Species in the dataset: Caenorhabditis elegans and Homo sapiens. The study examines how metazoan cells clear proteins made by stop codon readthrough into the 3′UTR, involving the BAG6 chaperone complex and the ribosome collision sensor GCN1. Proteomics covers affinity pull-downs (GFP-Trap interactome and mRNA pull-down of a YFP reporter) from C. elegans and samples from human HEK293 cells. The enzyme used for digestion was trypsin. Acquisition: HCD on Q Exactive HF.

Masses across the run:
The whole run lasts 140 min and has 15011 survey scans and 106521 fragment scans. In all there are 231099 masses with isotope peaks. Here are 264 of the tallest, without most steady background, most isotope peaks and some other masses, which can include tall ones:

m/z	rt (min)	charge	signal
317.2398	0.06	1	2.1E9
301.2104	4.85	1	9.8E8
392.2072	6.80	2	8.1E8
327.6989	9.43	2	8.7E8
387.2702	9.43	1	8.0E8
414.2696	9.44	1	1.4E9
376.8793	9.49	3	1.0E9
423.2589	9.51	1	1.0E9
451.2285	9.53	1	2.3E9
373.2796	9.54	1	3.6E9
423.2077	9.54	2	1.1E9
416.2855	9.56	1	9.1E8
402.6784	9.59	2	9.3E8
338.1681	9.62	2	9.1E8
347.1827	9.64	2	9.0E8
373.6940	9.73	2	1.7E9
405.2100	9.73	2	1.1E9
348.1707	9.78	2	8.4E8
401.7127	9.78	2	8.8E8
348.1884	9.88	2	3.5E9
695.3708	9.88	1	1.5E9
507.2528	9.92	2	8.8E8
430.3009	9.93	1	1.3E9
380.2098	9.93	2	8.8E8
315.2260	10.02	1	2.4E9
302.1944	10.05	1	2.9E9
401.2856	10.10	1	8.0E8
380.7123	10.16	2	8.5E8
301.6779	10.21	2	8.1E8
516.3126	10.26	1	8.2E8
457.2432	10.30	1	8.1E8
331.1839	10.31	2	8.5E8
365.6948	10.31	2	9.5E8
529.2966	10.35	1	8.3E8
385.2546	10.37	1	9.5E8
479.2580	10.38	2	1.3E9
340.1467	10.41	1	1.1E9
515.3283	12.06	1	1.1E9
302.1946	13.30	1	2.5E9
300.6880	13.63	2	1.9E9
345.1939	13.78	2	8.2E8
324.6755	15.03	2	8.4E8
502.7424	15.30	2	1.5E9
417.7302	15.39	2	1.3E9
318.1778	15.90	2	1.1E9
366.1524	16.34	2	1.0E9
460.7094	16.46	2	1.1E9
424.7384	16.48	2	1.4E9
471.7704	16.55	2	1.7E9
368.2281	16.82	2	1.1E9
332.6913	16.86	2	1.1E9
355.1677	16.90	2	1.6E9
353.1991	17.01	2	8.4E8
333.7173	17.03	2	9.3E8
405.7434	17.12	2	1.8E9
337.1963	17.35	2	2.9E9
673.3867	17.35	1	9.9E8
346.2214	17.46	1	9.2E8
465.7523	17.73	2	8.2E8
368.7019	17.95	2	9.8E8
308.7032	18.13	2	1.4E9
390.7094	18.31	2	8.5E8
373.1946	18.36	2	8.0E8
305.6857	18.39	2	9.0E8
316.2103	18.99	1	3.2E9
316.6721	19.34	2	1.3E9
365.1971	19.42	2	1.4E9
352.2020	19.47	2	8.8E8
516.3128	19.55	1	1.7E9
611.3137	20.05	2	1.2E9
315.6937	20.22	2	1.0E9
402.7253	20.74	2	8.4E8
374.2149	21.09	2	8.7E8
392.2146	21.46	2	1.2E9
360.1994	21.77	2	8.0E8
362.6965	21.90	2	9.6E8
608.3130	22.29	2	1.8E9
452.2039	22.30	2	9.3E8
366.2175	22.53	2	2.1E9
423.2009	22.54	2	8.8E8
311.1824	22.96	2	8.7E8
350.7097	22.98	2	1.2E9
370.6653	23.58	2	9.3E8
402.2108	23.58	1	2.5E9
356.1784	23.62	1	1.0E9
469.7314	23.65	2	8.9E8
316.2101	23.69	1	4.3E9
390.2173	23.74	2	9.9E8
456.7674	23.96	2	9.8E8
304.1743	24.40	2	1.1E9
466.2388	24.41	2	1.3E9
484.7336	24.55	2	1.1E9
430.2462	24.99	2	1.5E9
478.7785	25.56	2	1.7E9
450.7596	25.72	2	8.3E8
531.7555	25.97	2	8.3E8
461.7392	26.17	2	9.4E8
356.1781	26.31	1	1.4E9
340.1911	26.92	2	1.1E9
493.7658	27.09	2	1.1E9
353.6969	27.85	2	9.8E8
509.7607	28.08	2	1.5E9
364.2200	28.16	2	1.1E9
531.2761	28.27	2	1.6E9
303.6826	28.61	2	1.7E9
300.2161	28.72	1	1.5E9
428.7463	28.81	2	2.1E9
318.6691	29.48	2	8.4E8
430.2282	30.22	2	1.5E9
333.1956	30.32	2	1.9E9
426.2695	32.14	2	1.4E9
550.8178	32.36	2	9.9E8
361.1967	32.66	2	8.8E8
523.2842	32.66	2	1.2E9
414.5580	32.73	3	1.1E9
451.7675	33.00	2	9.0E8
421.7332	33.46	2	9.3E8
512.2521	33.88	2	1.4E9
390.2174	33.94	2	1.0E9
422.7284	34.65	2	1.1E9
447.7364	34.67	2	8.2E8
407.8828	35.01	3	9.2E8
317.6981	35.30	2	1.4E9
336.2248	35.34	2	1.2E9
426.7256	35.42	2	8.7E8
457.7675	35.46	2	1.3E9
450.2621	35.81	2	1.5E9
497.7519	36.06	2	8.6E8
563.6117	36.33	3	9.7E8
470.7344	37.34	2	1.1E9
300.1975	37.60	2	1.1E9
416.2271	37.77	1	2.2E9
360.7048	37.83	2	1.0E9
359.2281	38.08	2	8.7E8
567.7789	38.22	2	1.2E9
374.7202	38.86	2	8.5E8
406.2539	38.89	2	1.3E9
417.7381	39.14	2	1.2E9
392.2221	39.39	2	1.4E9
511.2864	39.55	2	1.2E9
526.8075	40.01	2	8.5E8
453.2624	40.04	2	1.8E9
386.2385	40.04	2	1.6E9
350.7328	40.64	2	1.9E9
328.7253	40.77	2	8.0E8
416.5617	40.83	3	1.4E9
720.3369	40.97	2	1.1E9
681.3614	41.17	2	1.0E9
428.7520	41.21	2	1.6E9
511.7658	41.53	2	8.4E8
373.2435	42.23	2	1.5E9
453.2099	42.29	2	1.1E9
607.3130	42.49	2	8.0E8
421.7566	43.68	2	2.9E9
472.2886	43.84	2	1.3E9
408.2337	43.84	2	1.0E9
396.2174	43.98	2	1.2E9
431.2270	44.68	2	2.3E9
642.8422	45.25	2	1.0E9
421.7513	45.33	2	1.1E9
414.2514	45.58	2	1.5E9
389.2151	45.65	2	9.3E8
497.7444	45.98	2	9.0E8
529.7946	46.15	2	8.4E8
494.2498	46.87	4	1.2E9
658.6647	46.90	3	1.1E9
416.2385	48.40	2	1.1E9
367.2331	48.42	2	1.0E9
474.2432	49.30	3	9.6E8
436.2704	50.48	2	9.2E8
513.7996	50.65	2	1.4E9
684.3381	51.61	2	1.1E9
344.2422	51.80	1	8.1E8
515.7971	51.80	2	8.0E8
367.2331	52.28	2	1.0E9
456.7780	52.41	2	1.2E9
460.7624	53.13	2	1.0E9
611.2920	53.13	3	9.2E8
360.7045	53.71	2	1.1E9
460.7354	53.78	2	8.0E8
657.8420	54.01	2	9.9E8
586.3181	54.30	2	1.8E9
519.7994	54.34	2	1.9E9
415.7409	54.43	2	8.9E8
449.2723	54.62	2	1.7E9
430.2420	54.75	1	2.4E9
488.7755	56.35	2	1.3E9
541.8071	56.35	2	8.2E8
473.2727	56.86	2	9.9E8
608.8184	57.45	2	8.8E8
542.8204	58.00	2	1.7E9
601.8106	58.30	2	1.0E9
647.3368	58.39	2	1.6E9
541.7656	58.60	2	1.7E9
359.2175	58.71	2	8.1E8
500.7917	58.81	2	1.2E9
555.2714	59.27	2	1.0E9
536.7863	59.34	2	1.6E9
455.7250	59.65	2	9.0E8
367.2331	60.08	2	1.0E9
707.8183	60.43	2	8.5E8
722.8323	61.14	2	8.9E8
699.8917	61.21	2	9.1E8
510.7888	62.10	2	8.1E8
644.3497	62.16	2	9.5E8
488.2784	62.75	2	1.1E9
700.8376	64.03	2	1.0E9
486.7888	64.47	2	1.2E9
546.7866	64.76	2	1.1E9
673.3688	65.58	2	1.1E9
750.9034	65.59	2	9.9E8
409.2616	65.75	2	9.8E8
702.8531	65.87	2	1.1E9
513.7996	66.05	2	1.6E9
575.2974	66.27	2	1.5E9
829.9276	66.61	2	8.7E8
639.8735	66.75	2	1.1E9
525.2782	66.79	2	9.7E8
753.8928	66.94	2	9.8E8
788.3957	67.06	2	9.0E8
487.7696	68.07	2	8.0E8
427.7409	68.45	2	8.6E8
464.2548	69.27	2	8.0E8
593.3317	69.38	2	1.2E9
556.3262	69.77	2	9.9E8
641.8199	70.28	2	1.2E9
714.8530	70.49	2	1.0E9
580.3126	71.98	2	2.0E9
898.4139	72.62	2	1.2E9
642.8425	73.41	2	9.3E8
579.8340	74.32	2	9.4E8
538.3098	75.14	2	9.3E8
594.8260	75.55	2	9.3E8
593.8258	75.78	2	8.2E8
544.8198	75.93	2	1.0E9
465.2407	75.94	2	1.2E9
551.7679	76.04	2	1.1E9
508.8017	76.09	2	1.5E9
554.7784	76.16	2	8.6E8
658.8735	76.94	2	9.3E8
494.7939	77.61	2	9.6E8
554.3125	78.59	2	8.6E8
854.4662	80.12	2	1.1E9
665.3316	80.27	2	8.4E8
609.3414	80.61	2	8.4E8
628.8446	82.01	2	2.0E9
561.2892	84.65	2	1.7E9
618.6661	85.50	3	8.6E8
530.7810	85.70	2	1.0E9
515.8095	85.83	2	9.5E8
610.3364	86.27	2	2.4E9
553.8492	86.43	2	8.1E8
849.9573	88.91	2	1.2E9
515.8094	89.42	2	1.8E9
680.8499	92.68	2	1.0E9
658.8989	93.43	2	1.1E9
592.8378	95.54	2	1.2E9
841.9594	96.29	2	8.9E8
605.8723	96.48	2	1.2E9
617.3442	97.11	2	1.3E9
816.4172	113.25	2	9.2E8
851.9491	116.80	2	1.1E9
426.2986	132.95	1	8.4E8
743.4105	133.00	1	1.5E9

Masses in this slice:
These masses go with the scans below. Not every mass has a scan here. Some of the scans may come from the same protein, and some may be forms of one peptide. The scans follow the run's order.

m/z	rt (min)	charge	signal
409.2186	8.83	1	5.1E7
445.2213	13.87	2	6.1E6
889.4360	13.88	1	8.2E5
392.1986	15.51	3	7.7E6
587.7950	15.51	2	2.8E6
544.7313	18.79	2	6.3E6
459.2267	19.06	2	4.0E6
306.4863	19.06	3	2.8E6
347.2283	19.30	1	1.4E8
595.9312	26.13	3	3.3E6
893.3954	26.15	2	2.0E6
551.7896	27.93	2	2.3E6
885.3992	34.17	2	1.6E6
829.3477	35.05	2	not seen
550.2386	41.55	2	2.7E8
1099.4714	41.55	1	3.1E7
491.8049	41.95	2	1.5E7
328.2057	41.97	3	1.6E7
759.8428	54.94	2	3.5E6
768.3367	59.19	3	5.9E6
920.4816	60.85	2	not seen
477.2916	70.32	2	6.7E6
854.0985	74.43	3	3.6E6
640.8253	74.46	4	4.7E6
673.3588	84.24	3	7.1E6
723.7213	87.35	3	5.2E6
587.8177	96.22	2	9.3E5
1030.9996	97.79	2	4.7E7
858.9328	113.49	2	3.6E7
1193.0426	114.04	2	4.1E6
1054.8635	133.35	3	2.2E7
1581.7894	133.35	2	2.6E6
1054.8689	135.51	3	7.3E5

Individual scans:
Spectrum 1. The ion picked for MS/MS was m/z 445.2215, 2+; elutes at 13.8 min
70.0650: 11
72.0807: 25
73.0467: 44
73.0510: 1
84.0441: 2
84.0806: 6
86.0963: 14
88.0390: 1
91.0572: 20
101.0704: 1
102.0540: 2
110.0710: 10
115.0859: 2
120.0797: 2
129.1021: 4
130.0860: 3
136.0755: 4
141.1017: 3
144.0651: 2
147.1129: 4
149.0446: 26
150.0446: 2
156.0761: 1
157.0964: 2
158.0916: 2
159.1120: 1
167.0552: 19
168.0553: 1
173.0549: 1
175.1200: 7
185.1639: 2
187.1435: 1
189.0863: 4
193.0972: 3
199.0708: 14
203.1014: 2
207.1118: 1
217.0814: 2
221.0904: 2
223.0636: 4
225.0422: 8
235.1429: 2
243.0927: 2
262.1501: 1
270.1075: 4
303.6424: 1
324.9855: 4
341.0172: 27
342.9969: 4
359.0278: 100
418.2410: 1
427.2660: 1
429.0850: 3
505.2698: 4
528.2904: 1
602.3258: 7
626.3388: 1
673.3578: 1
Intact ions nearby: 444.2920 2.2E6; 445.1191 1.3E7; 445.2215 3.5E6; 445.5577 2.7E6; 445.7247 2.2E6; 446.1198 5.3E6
Peptide candidates:
1. DTAPSGVSR	99%
Protein: Cytochrome c oxidase assembly factor 8 (COA8, Q96IL0, Homo sapiens)
Assignments: 70.0650 immonium P, 72.0807 immonium V, 88.0390 a1, 158.0916 y1-NH3, 175.1200 y1, 189.0863 a2, 199.0708 b2-H2O, 217.0814 b2, 262.1501 y2, 270.1075 b3-H2O, 418.2410 y4, 505.2698 y5, 602.3258 y6, 673.3578 y7

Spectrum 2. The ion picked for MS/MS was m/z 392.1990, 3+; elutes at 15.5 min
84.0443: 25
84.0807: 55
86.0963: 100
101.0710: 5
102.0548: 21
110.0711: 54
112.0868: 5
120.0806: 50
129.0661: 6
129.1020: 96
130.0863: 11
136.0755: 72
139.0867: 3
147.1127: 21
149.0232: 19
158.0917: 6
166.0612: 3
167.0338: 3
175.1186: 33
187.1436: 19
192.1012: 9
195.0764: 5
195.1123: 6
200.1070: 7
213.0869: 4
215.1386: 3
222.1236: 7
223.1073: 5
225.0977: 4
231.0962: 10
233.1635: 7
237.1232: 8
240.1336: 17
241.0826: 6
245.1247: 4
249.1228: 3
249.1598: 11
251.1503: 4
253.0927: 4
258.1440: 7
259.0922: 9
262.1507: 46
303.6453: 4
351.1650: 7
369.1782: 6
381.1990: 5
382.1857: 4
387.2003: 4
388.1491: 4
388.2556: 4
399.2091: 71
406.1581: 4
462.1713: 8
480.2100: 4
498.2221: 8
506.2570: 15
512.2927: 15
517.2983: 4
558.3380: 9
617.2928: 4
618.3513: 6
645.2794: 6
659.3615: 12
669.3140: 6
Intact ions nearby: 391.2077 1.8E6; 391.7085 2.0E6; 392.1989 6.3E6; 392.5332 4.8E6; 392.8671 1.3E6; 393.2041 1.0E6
Peptide candidates:
1. EKEEFIHSR	99%
Protein: Cytochrome c oxidase assembly factor 8 (COA8, Q96IL0, Homo sapiens)
Assignments: 84.0443 immonium E-H2O, 84.0807 immonium K-NH3, 86.0963 immonium L/I, 102.0548 a1, 110.0711 immonium H, 112.0868 immonium R-NH3, 120.0806 immonium F, 158.0917 y1-NH3, 175.1186 y1, 200.1070 y3^2+, 225.0977 int. HS, 231.0962 int. EE-CO, 240.1336 b2-H2O, 241.0826 int. EE-H2O, 245.1247 y2-NH3, 251.1503 int. IH, 258.1440 b2, 259.0922 int. EE, 262.1507 y2, 369.1782 b3-H2O, 381.1990 y3-H2O, 382.1857 y3-NH3, 388.1491 int. EEF-H2O, 399.2091 y3, 406.1581 int. EEF, 498.2221 b4-H2O, 512.2927 y4, 659.3615 y5

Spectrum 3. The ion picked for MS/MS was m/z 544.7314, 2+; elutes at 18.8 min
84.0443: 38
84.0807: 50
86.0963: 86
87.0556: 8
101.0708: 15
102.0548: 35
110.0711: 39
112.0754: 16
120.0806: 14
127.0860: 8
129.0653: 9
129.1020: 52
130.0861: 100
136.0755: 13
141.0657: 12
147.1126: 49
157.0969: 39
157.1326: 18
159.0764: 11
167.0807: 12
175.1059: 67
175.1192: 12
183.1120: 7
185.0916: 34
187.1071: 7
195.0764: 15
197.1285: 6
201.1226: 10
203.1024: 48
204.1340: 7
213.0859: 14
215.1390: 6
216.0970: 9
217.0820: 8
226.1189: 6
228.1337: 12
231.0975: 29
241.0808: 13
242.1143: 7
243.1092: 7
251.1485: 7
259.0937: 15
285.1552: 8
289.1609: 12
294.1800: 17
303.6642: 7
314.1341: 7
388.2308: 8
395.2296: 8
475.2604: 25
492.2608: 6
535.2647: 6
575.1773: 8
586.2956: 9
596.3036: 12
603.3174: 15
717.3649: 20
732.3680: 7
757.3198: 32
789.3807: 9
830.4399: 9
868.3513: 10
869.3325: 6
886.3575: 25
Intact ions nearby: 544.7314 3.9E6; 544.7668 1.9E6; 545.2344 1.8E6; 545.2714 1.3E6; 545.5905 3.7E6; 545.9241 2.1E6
Peptide candidates:
1. TTEC(cam)SN(deam)TFK	95%
Protein: WD40 repeat-containing protein SMU1 (SMU1, Q2TAY7, Homo sapiens)
Assignments: 84.0443 immonium E-H2O, 84.0807 immonium K-NH3, 102.0548 immonium E, 120.0806 immonium F, 129.1020 y1-H2O, 130.0861 y1-NH3, 147.1126 y1, 175.1059 a2, 185.0916 b2-H2O, 203.1024 b2, 294.1800 y2, 314.1341 b3-H2O, 395.2296 y3, 757.3198 y6, 868.3513 y7-H2O, 869.3325 y7-NH3, 886.3575 y7

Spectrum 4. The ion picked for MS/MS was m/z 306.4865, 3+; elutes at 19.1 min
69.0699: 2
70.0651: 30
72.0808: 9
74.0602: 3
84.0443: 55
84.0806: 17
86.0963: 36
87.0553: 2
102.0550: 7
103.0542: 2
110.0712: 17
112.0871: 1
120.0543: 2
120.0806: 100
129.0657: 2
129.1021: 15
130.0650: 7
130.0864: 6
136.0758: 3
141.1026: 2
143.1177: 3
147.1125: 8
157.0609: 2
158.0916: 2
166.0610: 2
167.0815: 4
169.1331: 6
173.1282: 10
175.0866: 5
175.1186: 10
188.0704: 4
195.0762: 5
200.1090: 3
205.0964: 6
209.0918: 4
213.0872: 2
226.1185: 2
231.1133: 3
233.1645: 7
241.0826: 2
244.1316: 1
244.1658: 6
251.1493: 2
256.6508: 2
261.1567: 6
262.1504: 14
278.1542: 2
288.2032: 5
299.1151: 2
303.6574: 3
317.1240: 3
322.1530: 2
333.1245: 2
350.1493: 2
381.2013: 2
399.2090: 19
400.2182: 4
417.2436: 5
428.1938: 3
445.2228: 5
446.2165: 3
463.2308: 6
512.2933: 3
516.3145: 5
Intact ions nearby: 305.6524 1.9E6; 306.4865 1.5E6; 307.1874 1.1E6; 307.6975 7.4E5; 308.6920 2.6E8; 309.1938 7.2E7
Against scan 2, the neutral mass is about 257.14 Da lighter. Shared peaks include scan 2's y1, y2, y3, y3^2+ and y4.
Peptide candidates:
1. EEFIHSR	90%
Protein: Cytochrome c oxidase assembly factor 8 (COA8, Q96IL0, Homo sapiens)
Assignments: 84.0443 immonium E-H2O, 86.0963 immonium L/I, 102.0550 a1, 110.0712 immonium H, 112.0871 immonium R-NH3, 120.0806 immonium F, 158.0916 y1-NH3, 175.1186 y1, 200.1090 y3^2+, 241.0826 b2-H2O, 251.1493 int. IH, 256.6508 y4^2+, 262.1504 y2, 381.2013 y3-H2O, 399.2090 y3, 512.2933 y4

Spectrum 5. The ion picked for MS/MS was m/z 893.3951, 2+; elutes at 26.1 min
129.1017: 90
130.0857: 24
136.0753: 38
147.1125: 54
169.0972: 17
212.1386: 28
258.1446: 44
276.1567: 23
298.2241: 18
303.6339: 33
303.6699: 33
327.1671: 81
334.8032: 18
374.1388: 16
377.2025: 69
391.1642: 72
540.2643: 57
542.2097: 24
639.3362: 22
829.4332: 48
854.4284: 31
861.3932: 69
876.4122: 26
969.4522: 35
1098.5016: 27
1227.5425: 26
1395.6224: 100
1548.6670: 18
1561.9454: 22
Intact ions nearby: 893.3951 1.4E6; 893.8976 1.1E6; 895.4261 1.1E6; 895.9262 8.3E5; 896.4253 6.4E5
Peptide candidates:
1. KM(ox)DPAEEDTNVYTEK	99%
Protein: Syndecan-2 (SDC2, P34741, Homo sapiens)
Assignments: 129.1017 y1-H2O, 130.0857 y1-NH3, 136.0753 immonium Y, 147.1125 y1, 169.0972 int. PA, 212.1386 b2-CH4SO, 258.1446 y2-H2O, 276.1567 y2, 327.1671 b3-CH4SO, 374.1388 b3-NH3, 377.2025 y3, 391.1642 b3, 540.2643 y4, 542.2097 int. PAEED, 639.3362 y5, 854.4284 y7, 861.3932 parent-CH4SO^2+, 969.4522 y8, 1098.5016 y9, 1227.5425 y10, 1395.6224 y12

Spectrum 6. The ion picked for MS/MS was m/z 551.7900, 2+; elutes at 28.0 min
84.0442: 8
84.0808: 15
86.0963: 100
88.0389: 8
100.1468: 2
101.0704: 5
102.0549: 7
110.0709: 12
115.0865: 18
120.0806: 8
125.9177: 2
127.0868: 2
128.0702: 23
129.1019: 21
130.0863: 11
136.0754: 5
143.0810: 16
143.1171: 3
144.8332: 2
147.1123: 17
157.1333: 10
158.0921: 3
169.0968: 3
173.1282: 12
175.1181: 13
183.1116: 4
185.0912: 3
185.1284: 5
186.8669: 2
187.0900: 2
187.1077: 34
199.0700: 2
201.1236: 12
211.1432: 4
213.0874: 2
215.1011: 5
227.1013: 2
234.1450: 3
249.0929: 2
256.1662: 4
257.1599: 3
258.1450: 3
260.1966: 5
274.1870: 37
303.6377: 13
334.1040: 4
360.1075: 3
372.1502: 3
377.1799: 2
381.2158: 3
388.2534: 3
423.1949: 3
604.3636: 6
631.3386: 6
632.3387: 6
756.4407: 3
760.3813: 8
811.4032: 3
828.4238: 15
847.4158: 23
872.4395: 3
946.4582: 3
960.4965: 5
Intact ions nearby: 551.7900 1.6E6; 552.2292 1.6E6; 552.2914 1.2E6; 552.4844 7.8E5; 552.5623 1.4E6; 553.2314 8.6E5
Peptide candidates:
1. AALSENEQLK	99%
Protein: Cyclic AMP-dependent transcription factor ATF-6 alpha (ATF6, P18850, Homo sapiens)
Assignments: 84.0442 immonium E-H2O, 84.0808 immonium K-NH3, 86.0963 immonium L/I, 101.0704 immonium Q, 102.0549 immonium E, 115.0865 a2, 129.1019 y1-H2O, 130.0863 y1-NH3, 143.0810 b2, 147.1123 y1, 256.1662 b3, 260.1966 y2, 372.1502 int. NEQ, 388.2534 y3, 631.3386 y5, 760.3813 y6, 847.4158 y7, 960.4965 y8

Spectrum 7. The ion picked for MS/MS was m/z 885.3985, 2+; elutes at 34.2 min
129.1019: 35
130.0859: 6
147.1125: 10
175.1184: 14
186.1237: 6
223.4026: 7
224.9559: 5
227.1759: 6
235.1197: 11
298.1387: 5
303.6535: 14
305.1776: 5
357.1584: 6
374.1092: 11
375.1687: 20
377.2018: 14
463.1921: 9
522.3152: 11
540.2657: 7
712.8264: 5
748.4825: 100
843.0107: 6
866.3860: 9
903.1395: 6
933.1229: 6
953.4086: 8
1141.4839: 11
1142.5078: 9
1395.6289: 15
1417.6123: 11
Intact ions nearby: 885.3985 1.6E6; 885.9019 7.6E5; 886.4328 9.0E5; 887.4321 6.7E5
Compared with scan 5, the neutral mass is about 15.99 Da lighter. The peaks in common include scan 5's y1, y3, y4 and y12. Moved by the same mass: that scan's b3 to 375.1687.
Peptide candidates:
1. KMDPAEEDTNVYTEK	90%
Protein: Syndecan-2 (SDC2, P34741, Homo sapiens)
Assignments: 129.1019 y1-H2O, 130.0859 y1-NH3, 147.1125 y1, 298.1387 int. PAE, 357.1584 b3-H2O, 375.1687 b3, 377.2018 y3, 540.2657 y4, 1395.6289 y12

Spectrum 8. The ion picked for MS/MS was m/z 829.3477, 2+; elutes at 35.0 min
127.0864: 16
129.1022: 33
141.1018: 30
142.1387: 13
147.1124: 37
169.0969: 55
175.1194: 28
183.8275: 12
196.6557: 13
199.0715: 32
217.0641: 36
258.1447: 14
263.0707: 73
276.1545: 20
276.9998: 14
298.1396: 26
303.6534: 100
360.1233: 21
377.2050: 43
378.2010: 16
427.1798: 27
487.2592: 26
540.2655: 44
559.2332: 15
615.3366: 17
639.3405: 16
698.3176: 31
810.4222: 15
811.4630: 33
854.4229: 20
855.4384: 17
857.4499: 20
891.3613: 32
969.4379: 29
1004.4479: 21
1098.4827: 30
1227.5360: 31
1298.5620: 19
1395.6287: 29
Against scan 5, the neutral mass is about 128.09 Da lighter. Recurring here: that scan's y3, y4, y5, y7, y8, y9, y10 and y12. Shifted by that mass: that scan's b3 to 263.0707 (b2 here).
Peptide candidates:
1. M(ox)DPAEEDTNVYTEK	99%
Protein: Syndecan-2 (SDC2, P34741, Homo sapiens)
Assignments: 129.1022 y1-H2O, 141.1018 int. PA-CO, 147.1124 y1, 169.0969 int. PA, 199.0715 b2-CH4SO, 258.1447 y2-H2O, 263.0707 b2, 276.1545 y2, 298.1396 int. PAE, 360.1233 b3, 377.2050 y3, 427.1798 int. PAEE, 540.2655 y4, 639.3405 y5, 698.3176 y12^2+, 854.4229 y7, 969.4379 y8, 1098.4827 y9, 1227.5360 y10, 1298.5620 y11, 1395.6287 y12

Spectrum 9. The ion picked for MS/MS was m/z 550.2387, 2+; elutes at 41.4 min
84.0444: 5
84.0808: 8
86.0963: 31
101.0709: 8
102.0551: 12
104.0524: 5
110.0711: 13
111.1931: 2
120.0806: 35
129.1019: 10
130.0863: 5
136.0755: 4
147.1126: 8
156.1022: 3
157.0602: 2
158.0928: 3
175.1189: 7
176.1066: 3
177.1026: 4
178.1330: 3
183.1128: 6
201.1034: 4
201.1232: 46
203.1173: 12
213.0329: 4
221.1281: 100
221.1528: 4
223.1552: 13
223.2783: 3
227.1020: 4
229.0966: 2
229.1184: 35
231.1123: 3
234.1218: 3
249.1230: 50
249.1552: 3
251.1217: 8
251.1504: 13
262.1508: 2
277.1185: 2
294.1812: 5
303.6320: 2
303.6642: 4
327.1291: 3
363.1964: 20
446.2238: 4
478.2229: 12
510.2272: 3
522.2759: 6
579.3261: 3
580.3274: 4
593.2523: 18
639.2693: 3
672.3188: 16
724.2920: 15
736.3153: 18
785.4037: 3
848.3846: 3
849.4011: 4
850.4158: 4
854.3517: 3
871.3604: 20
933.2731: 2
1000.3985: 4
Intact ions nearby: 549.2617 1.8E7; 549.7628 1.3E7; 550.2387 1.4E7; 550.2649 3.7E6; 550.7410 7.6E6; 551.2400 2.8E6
Peptide candidates:
1. VEFMDDTSR	99%
Protein: Small ribosomal subunit protein eS28 (RPS28, P62857, Homo sapiens)
Assignments: 84.0444 immonium E-H2O, 102.0551 immonium E, 104.0524 immonium M, 120.0806 immonium F, 158.0928 y1-NH3, 175.1189 y1, 201.1232 a2, 229.1184 b2, 262.1508 y2, 363.1964 y3, 478.2229 y4, 593.2523 y5, 724.2920 y6, 871.3604 y7, 1000.3985 y8

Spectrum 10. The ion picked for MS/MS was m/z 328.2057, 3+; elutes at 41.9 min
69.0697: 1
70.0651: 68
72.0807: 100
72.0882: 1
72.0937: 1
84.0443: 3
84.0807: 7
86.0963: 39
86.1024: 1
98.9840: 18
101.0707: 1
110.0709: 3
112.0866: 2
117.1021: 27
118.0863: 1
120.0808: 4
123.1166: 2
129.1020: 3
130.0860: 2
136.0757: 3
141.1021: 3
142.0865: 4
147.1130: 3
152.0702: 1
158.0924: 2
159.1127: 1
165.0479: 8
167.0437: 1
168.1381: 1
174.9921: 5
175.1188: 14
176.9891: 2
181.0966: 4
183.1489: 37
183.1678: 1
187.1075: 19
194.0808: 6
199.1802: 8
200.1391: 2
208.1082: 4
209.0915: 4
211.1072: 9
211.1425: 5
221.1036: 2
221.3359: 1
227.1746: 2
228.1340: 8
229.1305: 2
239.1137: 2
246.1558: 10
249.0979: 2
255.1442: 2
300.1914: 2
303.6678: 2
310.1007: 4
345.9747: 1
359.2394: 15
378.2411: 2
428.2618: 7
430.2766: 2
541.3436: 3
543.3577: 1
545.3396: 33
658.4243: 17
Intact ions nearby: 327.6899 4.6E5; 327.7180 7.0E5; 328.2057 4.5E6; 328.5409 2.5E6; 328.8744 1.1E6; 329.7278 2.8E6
Peptide candidates:
1. VQPIK(cm)LAR	75%
Protein: Small ribosomal subunit protein eS28 (RPS28, P62857, Homo sapiens), if the peptide is right
Assignments: 70.0651 immonium P, 72.0807 immonium V, 84.0443 immonium Q-NH3, 86.0963 immonium L/I, 101.0707 immonium Q, 112.0866 immonium R-NH3, 158.0924 y1-NH3, 175.1188 y1, 183.1489 int. PI-CO, 200.1391 a2, 211.1072 b2-NH3, 211.1425 int. PI, 228.1340 b2, 229.1305 y2-NH3, 246.1558 y2, 300.1914 int. IK(cm), 359.2394 y3, 378.2411 y6^2+, 545.3396 y4, 658.4243 y5

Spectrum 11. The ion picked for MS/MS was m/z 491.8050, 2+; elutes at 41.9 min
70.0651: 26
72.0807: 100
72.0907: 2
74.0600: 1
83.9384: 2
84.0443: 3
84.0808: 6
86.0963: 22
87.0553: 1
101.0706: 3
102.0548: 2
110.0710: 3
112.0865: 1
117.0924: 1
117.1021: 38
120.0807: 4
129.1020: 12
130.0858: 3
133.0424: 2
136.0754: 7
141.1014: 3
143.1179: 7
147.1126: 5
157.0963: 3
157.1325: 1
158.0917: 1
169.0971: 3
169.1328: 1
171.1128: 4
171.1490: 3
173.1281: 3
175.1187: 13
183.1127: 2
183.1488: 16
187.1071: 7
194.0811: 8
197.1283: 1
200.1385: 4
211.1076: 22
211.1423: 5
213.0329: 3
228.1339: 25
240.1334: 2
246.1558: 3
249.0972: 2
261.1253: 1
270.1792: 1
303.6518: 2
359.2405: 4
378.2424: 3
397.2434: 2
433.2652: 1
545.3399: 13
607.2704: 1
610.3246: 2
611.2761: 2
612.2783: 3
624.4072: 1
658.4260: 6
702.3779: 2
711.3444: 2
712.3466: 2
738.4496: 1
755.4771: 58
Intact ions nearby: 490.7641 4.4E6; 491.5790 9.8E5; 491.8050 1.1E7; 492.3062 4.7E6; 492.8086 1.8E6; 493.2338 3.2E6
Peptide candidates:
1. VQPIK(cm)LAR	75%
Protein: Small ribosomal subunit protein eS28 (RPS28, P62857, Homo sapiens), if the peptide is right
Assignments: 70.0651 immonium P, 72.0807 immonium V, 84.0443 immonium Q-NH3, 86.0963 immonium L/I, 101.0706 immonium Q, 112.0865 immonium R-NH3, 158.0917 y1-NH3, 175.1187 y1, 183.1488 int. PI-CO, 200.1385 a2, 211.1076 b2-NH3, 211.1423 int. PI, 228.1339 b2, 246.1558 y2, 359.2405 y3, 378.2424 y6^2+, 397.2434 int. PIK(cm), 545.3399 y4, 658.4260 y5, 738.4496 y6-NH3, 755.4771 y6

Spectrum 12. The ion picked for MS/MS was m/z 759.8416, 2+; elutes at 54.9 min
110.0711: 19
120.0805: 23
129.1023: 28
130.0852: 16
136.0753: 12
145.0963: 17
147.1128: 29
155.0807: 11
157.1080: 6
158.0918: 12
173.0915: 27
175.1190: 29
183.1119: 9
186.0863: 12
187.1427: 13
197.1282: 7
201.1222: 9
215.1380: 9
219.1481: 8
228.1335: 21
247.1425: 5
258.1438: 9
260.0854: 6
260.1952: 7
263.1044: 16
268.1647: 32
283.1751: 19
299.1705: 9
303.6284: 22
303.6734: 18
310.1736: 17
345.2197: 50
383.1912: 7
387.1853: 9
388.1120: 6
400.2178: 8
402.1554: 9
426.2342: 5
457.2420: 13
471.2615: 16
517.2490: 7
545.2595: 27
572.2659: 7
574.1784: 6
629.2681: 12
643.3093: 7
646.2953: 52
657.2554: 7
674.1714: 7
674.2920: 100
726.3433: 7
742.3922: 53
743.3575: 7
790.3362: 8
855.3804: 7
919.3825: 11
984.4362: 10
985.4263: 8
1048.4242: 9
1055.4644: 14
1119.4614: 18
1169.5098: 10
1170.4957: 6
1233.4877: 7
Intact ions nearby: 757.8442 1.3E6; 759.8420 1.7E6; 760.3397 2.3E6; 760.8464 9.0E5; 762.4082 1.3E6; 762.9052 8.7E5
Peptide candidates:
1. ATLNAEEM(ox)ADFYK	99%
Protein: Cytochrome c oxidase assembly factor 8 (COA8, Q96IL0, Homo sapiens)
Assignments: 120.0805 immonium F, 129.1023 y1-H2O, 130.0852 y1-NH3, 136.0753 immonium Y, 145.0963 a2, 147.1128 y1, 155.0807 b2-H2O, 173.0915 b2, 268.1647 b3-H2O, 299.1705 int. LNA, 310.1736 y2, 383.1912 b4-NH3, 400.2178 b4, 457.2420 y3, 471.2615 b5, 572.2659 y4, 643.3093 y5, 726.3433 y6-CH4SO, 790.3362 y6, 855.3804 y7-CH4SO, 919.3825 y7, 1048.4242 y8, 1055.4644 y9-CH4SO, 1119.4614 y9, 1169.5098 y10-CH4SO, 1233.4877 y10

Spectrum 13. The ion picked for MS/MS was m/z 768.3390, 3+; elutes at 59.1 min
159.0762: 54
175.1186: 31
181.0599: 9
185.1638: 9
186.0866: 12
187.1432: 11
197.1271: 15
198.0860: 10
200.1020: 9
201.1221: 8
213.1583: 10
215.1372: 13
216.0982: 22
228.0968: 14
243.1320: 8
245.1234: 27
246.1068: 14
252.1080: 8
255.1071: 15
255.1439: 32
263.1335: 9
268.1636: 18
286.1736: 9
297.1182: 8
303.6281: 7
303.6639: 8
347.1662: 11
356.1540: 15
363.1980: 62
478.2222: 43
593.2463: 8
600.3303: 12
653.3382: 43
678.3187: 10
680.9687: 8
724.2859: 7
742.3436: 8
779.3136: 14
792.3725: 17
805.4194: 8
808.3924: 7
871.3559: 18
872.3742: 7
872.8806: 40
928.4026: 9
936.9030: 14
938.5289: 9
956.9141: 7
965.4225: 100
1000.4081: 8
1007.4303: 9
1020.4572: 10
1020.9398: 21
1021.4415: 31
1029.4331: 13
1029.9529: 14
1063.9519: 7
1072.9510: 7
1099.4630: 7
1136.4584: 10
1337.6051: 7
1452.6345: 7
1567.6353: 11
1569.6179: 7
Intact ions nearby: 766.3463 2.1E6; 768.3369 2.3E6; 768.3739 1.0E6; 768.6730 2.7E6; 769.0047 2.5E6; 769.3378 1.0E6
Compared with scan 9, this peptide measures about 1203.53 Da heavier. Recurring here: that scan's y1, y3, y4, y5, y6, y7 and y8.
Peptide candidates:
1. TGSQGQC(cam)TQ(deam)VRVEFMDDTSR	75%
2. TGSQGQ(deam)C(cam)TQVRVEFMDDTSR	15%
The site of the modification is ambiguous.
Protein: Small ribosomal subunit protein eS28 (RPS28, P62857, Homo sapiens)
Assignments (top candidate): 159.0762 b2, 175.1186 y1, 186.0866 int. QG, 198.0860 int. SQ-H2O, 216.0982 int. SQ, 228.0968 b3-H2O, 245.1234 y2-NH3, 246.1068 b3, 356.1540 b4-H2O, 363.1980 y3, 478.2222 y4, 593.2463 y5, 724.2859 y6, 742.3436 y12^2+, 871.3559 y7, 872.8806 y14^2+, 928.4026 y15-NH3^2+, 936.9030 y15^2+, 956.9141 y16-NH3^2+, 965.4225 y16^2+, 1000.4081 y8, 1020.4572 y17-H2O^2+, 1020.9398 y17-NH3^2+, 1021.4415 b18^2+, 1029.4331 y17^2+, 1063.9519 y18-H2O^2+, 1072.9510 y18^2+, 1099.4630 y9, 1337.6051 y11-NH3

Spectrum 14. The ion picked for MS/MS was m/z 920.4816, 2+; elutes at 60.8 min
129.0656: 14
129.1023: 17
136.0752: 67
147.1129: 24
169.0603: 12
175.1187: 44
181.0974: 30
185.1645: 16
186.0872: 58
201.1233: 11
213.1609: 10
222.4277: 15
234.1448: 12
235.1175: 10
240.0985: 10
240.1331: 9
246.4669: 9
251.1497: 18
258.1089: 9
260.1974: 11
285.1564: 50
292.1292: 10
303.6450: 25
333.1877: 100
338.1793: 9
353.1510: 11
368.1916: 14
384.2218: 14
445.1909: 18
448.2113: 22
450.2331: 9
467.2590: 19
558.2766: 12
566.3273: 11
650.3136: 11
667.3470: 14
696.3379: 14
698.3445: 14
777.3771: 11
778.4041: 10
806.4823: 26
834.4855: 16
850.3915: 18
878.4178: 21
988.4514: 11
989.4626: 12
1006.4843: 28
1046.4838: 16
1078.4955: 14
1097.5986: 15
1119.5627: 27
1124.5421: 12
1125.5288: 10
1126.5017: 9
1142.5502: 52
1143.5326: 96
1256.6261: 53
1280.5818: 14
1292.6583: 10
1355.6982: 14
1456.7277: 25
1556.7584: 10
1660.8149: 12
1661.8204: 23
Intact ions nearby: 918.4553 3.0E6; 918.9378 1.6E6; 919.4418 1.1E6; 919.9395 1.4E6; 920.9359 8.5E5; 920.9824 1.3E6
Peptide candidates:
1. GQVVTVHLQTSLEN(deam)GTR	99%
Protein: Peptidyl-prolyl cis-trans isomerase FKBP8 (FKBP8, Q14318, Homo sapiens)
Assignments: 169.0603 b2-NH3, 175.1187 y1, 186.0872 b2, 201.1233 int. VT, 251.1497 int. HL, 285.1564 b3, 333.1877 y3, 338.1793 int. TVH, 384.2218 b4, 445.1909 int. SLEN(deam), 448.2113 y4, 467.2590 b5-H2O, 566.3273 b6-H2O, 777.3771 y7, 778.4041 y14^2+, 806.4823 a8, 834.4855 b8, 878.4178 y8, 988.4514 y9-H2O, 989.4626 y9-NH3, 1006.4843 y9, 1119.5627 y10, 1256.6261 y11, 1355.6982 y12, 1456.7277 y13

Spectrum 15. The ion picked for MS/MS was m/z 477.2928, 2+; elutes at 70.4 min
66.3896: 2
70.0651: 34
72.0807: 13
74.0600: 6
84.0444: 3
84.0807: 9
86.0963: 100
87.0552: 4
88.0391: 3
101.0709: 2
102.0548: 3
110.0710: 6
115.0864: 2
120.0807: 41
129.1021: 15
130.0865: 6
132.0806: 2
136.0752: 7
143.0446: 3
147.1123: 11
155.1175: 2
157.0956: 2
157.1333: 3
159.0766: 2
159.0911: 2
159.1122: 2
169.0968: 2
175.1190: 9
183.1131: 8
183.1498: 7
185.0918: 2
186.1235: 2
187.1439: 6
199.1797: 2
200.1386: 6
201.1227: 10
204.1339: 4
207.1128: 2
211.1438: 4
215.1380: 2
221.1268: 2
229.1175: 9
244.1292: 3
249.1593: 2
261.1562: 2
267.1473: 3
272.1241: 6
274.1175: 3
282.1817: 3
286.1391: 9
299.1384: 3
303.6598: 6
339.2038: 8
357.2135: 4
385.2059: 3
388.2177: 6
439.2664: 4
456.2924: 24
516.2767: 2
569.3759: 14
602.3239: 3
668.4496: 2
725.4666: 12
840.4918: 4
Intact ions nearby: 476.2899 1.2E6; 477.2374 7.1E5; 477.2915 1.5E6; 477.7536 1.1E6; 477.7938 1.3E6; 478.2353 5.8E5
Peptide candidates:
1. LDGVIPLAR	99%
Protein: Syntabulin (SYBU, Q9NX95, Homo sapiens)
Assignments: 70.0651 immonium P, 72.0807 immonium V, 86.0963 immonium L/I, 88.0391 immonium D, 129.1021 int. GV-CO, 157.0956 int. GV, 175.1190 y1, 183.1498 int. IP-CO, 201.1227 a2, 211.1438 int. IP, 229.1175 b2, 272.1241 int. DGV, 282.1817 int. PLA, 286.1391 b3, 357.2135 a4, 385.2059 b4, 439.2664 y4-NH3, 456.2924 y4, 569.3759 y5, 668.4496 y6, 725.4666 y7, 840.4918 y8

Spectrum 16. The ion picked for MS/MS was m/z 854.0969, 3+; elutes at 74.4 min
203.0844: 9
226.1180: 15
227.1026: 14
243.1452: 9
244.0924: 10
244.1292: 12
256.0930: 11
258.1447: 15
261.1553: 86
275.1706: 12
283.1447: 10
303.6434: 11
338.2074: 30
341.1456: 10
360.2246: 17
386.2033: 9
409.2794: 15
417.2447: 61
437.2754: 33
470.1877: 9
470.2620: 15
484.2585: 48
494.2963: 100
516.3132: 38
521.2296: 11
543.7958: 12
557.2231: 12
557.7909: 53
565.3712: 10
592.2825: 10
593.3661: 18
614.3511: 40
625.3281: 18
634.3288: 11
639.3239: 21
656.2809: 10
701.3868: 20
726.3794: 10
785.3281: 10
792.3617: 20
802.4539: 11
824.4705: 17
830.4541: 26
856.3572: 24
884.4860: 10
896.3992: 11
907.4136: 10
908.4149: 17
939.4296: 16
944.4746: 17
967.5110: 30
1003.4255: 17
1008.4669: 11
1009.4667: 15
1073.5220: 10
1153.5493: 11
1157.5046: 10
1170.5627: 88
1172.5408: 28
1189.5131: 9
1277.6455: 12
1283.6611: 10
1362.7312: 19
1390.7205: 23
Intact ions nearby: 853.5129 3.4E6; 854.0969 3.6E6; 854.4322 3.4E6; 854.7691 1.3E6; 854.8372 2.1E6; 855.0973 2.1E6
Peptide candidates:
1. YSNLRPVHFYIPENESPLEQK	99%
Protein: Cytochrome c oxidase assembly factor 8 (COA8, Q96IL0, Homo sapiens)
Assignments: 258.1447 y2-NH3, 275.1706 y2, 341.1456 int. PEN, 386.2033 y3-H2O, 470.1877 int. PENE, 484.2585 b8^2+, 557.2231 int. PENES, 557.7909 b9^2+, 614.3511 y5, 634.3288 b5, 639.3239 b10^2+, 701.3868 y6, 802.4539 a7, 830.4541 b7, 944.4746 y8, 967.5110 b8, 1073.5220 y9, 1153.5493 y10-NH3, 1170.5627 y10, 1277.6455 b10, 1283.6611 y11, 1362.7312 a11, 1390.7205 b11

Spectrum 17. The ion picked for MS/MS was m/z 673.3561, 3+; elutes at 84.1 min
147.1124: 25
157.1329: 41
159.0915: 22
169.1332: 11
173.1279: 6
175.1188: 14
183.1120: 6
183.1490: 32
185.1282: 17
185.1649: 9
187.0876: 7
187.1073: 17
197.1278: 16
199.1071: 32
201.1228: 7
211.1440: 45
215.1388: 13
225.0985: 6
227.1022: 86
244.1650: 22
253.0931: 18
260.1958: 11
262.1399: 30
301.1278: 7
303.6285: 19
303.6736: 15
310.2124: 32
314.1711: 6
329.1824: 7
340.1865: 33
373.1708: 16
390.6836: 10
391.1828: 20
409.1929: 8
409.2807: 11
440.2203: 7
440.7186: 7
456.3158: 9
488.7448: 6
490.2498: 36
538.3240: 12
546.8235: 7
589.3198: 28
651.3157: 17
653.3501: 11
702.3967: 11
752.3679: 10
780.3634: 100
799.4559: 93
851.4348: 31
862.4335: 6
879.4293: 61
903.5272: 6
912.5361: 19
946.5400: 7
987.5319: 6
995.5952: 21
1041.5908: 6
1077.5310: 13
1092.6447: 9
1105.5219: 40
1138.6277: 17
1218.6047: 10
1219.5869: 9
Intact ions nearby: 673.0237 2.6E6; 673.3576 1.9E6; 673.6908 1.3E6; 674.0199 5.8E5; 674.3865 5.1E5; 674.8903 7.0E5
Peptide candidates:
1. SIDELLKLEDQMDAKIR with an M+1 precursor	35%
Protein: Splicing factor Cactin (cacn-1, G5EG14, Caenorhabditis elegans), if the peptide is right
Assignments: 173.1279 a2, 175.1188 y1, 183.1120 b2-H2O, 201.1228 b2, 488.7448 y8^2+, 653.3501 b6-H2O, 799.4559 b7, 912.5361 b8, 1041.5908 b9, 1105.5219 y9, 1218.6047 y10

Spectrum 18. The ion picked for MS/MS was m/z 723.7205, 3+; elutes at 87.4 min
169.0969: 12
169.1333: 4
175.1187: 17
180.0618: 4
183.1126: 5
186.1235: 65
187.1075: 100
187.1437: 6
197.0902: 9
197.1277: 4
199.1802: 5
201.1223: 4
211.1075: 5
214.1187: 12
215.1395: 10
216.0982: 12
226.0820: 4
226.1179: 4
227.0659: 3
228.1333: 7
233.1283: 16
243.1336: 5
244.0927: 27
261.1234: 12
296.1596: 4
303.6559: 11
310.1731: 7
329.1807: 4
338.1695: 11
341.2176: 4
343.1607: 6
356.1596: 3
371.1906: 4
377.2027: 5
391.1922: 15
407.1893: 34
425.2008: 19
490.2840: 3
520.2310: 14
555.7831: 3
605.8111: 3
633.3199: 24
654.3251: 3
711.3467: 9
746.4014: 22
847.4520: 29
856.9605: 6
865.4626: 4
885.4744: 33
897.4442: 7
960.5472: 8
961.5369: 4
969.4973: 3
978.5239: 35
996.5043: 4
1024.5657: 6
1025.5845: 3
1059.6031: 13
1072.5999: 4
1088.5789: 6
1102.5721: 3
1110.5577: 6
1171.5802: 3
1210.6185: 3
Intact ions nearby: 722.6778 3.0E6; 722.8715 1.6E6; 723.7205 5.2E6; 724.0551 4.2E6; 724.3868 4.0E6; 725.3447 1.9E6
Peptide candidates:
1. NVK(cm)GPVREGDVLTLLESER	75%
Protein: Small ribosomal subunit protein eS28 (RPS28, P62857, Homo sapiens), if the peptide is right
Assignments: 169.1333 int. PV-CO, 175.1187 y1, 186.1235 a2, 187.1437 int. LT-CO, 197.0902 b2-NH3, 197.1277 int. PV, 214.1187 b2, 215.1395 int. LT, 243.1336 int. LE, 391.1922 y3, 520.2310 y4, 555.7831 b10^2+, 633.3199 y5, 654.3251 int. PVREGD, 746.4014 y6, 847.4520 y7, 856.9605 y15^2+, 885.4744 y16^2+, 960.5472 y8, 978.5239 y17^2+, 1059.6031 y9, 1110.5577 b10

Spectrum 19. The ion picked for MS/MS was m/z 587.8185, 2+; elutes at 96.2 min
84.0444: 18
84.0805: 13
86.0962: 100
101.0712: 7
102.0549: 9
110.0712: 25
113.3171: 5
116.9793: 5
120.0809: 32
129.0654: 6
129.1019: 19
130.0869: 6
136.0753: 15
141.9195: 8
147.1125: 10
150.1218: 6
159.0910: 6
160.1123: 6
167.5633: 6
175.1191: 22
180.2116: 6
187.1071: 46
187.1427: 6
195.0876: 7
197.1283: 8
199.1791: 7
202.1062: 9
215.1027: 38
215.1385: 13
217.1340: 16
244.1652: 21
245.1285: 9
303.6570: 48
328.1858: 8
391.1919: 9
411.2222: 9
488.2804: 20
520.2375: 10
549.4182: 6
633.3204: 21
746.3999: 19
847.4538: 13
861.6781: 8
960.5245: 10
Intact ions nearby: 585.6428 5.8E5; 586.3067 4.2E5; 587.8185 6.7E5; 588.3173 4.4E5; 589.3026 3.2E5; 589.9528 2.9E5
Peptide candidates:
1. DVLTLLESER	99%
Protein: Small ribosomal subunit protein eS28 (RPS28, P62857, Homo sapiens)
Assignments: 84.0444 immonium E-H2O, 86.0962 immonium L/I, 102.0549 immonium E, 175.1191 y1, 187.1071 a2, 187.1427 int. LT-CO, 197.1283 int. LT-H2O, 215.1027 b2, 215.1385 int. LT, 328.1858 b3, 391.1919 y3, 411.2222 b4-H2O, 520.2375 y4, 633.3204 y5, 746.3999 y6, 847.4538 y7, 960.5245 y8

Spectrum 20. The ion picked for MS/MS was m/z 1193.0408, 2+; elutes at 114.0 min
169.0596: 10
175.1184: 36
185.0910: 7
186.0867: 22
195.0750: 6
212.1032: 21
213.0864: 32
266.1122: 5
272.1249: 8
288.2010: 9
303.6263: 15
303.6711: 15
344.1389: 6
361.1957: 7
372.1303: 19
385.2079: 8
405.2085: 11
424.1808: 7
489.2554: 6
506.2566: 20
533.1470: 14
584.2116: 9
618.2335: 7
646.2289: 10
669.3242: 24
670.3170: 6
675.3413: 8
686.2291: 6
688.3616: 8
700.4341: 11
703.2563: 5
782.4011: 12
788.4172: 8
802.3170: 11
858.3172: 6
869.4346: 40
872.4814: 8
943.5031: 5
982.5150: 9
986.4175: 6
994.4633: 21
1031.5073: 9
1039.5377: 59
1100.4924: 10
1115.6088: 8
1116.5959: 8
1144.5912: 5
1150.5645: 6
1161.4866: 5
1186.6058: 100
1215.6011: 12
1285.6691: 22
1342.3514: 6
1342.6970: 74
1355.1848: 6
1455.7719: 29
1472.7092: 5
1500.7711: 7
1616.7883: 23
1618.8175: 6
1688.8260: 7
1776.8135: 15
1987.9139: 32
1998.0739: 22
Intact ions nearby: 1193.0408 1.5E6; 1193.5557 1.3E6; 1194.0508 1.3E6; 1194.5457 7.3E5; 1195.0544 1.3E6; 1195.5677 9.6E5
Peptide candidates:
1. ANPDPN(deam)C(cam)C(cam)LGVFGLSLYTTER	70%
Protein: Transformer-2 protein homolog beta (TRA2B, P62995, Homo sapiens), if the peptide is right
Assignments: 169.0596 b2-NH3, 175.1184 y1, 185.0910 int. PD-CO, 186.0867 b2, 212.1032 int. NP, 213.0864 int. PD, 266.1122 b3-NH3, 405.2085 y3, 424.1808 int. NPDP, 506.2566 y4, 533.1470 int. PN(deam)C(cam)C(cam), 646.2289 int. PN(deam)C(cam)C(cam)L, 669.3242 y5, 703.2563 int. PN(deam)C(cam)C(cam)LG, 782.4011 y6, 869.4346 y7, 982.5150 y8, 994.4633 y17^2+, 1039.5377 y9, 1100.4924 y19^2+, 1186.6058 y10, 1285.6691 y11, 1342.6970 y12, 1455.7719 y13, 1987.9139 y17

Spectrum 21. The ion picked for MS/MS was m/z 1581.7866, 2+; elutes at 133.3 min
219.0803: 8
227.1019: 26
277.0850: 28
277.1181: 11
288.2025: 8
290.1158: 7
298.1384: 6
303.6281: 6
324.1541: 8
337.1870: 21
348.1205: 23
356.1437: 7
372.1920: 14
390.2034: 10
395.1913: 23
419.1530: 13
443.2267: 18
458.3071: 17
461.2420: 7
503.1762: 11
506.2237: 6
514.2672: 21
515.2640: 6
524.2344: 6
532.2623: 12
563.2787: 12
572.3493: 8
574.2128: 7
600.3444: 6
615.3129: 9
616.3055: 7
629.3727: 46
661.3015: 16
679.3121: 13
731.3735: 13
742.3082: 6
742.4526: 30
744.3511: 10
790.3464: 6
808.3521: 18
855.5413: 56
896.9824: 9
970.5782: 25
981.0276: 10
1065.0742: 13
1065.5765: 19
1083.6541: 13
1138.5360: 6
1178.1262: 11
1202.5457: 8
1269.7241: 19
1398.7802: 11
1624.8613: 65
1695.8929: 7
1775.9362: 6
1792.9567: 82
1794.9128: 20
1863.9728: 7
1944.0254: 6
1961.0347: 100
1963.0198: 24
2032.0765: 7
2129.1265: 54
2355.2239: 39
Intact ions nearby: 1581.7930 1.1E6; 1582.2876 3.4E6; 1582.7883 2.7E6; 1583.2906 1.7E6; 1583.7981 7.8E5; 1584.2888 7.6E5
Peptide candidates:
1. EFLAAM(ox)EPEPAPAPAPEEWLDILGNGLLR	99%
Protein: Peptidyl-prolyl cis-trans isomerase FKBP8 (FKBP8, Q14318, Homo sapiens)
Assignments: 219.0803 int. AM(ox), 227.1019 int. EP, 277.0850 int. M(ox)E, 277.1181 b2, 288.2025 y2, 290.1158 int. AAM(ox), 298.1384 int. EPA, 324.1541 int. PEP, 337.1870 int. PAPA, 348.1205 int. AM(ox)E, 356.1437 int. EPE, 372.1920 b3-H2O, 390.2034 b3, 395.1913 int. PEPA, 443.2267 b4-H2O, 458.3071 y4, 461.2420 b4, 503.1762 int. M(ox)EPE, 514.2672 b5-H2O, 524.2344 int. PAPEE, 563.2787 int. PEPAPA, 572.3493 y5, 615.3129 b6-CH4SO, 629.3727 y6, 661.3015 b6-H2O, 679.3121 b6, 742.4526 y7, 744.3511 b7-CH4SO, 790.3464 b7-H2O, 808.3521 b7, 855.5413 y8, 896.9824 y16^2+, 970.5782 y9, 981.0276 y18^2+, 1065.0742 y20^2+, 1065.5765 y20^2+ 13C, 1083.6541 y10, 1138.5360 b11-CH4SO, 1178.1262 y22^2+, 1202.5457 b11, 1269.7241 y11, 1398.7802 y12, 1624.8613 y14, 1695.8929 y15, 1775.9362 y16-NH3, 1792.9567 y16, 1863.9728 y17, 1944.0254 y18-NH3, 1961.0347 y18, 2032.0765 y19, 2129.1265 y20, 2355.2239 y22

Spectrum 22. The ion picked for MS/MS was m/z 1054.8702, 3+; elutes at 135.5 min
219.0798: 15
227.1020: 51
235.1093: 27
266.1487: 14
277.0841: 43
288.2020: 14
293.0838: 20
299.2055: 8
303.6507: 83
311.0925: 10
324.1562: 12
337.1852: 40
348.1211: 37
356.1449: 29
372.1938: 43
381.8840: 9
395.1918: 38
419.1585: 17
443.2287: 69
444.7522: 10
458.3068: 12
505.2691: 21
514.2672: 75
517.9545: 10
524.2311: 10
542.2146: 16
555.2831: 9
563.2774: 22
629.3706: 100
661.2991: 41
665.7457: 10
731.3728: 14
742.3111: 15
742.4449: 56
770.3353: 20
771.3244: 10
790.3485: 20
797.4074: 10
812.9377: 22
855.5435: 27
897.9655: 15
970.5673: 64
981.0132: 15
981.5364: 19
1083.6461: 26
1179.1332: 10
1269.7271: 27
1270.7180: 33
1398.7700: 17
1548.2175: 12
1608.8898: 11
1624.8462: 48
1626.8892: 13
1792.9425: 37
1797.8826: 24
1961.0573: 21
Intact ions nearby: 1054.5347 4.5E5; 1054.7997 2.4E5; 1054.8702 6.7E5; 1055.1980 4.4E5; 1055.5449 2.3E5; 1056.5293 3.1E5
The same neutral mass as scan 21, in a different charge state, but 2 min later. The peaks in common include scan 21's y9, y10, y11, y12, y14, y16, y18 and y18^2+.
Peptide candidates:
1. EFLAAM(ox)EPEPAPAPAPEEWLDILGNGLLR	90%
Protein: Peptidyl-prolyl cis-trans isomerase FKBP8 (FKBP8, Q14318, Homo sapiens)
Assignments: 219.0798 int. AM(ox), 227.1020 int. EP, 266.1487 int. PAP, 277.0841 int. M(ox)E, 288.2020 y2, 324.1562 int. PEP, 337.1852 int. PAPA, 348.1211 int. AM(ox)E, 356.1449 int. EPE, 372.1938 b3-H2O, 395.1918 int. PEPA, 419.1585 int. AAM(ox)E, 443.2287 b4-H2O, 458.3068 y4, 514.2672 b5-H2O, 524.2311 int. PAPEE, 563.2774 int. PEPAPA, 629.3706 y6, 661.2991 b6-H2O, 742.4449 y7, 770.3353 int. PEEWLD, 790.3485 b7-H2O, 812.9377 y14^2+, 855.5435 y8, 970.5673 y9, 981.0132 y18^2+, 1083.6461 y10, 1269.7271 y11, 1398.7700 y12, 1624.8462 y14, 1792.9425 y16, 1961.0573 y18

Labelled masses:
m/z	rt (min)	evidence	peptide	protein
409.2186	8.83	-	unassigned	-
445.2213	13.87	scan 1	DTAPSGVSR	COA8
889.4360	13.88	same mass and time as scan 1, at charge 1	DTAPSGVSR	COA8
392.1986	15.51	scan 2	EKEEFIHSR	COA8
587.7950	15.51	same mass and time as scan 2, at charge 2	EKEEFIHSR	COA8
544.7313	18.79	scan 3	TTEC(cam)SN(deam)TFK	SMU1
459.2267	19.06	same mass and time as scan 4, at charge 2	EEFIHSR	COA8
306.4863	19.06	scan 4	EEFIHSR	COA8
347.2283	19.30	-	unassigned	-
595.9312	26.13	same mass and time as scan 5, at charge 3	KM(ox)DPAEEDTNVYTEK	SDC2
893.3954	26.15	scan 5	KM(ox)DPAEEDTNVYTEK	SDC2
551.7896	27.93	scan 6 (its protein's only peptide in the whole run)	AALSENEQLK	ATF6 (rests on one peptide)
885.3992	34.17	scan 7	KMDPAEEDTNVYTEK	SDC2
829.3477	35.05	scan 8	M(ox)DPAEEDTNVYTEK	SDC2
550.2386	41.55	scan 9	VEFMDDTSR	RPS28
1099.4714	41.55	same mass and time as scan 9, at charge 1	VEFMDDTSR	RPS28
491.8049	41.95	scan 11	VQPIK(cm)LAR (uncertain)	RPS28, if the peptide is right
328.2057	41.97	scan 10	VQPIK(cm)LAR (uncertain)	RPS28, if the peptide is right
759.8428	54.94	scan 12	ATLNAEEM(ox)ADFYK	COA8
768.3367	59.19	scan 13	TGSQGQC(cam)TQ(deam)VRVEFMDDTSR (site uncertain)	RPS28
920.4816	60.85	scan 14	GQVVTVHLQTSLEN(deam)GTR	FKBP8
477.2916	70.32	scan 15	LDGVIPLAR	SYBU
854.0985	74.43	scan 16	YSNLRPVHFYIPENESPLEQK	COA8
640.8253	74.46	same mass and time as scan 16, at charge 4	YSNLRPVHFYIPENESPLEQK	COA8
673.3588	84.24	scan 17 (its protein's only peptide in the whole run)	SIDELLKLEDQMDAKIR with an M+1 precursor (only a guess)	cacn-1, if the peptide is right (rests on one peptide)
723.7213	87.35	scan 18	NVK(cm)GPVREGDVLTLLESER (uncertain)	RPS28, if the peptide is right
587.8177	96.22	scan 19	DVLTLLESER	RPS28
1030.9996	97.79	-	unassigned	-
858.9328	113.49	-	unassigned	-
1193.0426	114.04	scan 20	ANPDPN(deam)C(cam)C(cam)LGVFGLSLYTTER (uncertain)	TRA2B, if the peptide is right
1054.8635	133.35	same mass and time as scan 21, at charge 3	EFLAAM(ox)EPEPAPAPAPEEWLDILGNGLLR	FKBP8
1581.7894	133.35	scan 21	EFLAAM(ox)EPEPAPAPAPEEWLDILGNGLLR	FKBP8
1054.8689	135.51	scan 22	EFLAAM(ox)EPEPAPAPAPEEWLDILGNGLLR	FKBP8

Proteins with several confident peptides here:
- Scans 1, 2, 4, 12 and 16: 5 peptides of Cytochrome c oxidase assembly factor 8 (COA8, Q96IL0, Homo sapiens). These scans cover residues 49-57, 75-95, 121-129 and 145-157 of its 206 residues.
- Scans 5, 7 and 8: 2 peptides of Syndecan-2 (SDC2, P34741, Homo sapiens). These scans cover residues 120-134 of its 201 residues.
- Scans 9, 13 and 19: 3 peptides of Small ribosomal subunit protein eS28 (RPS28, P62857, Homo sapiens). These scans cover residues 21-40 and 54-63 of its 69 residues. Scans 10, 11 and 18 may belong here too.
- Scans 14, 21 and 22: 2 peptides of Peptidyl-prolyl cis-trans isomerase FKBP8 (FKBP8, Q14318, Homo sapiens). These scans cover residues 75-103 and 120-136 of its 412 residues.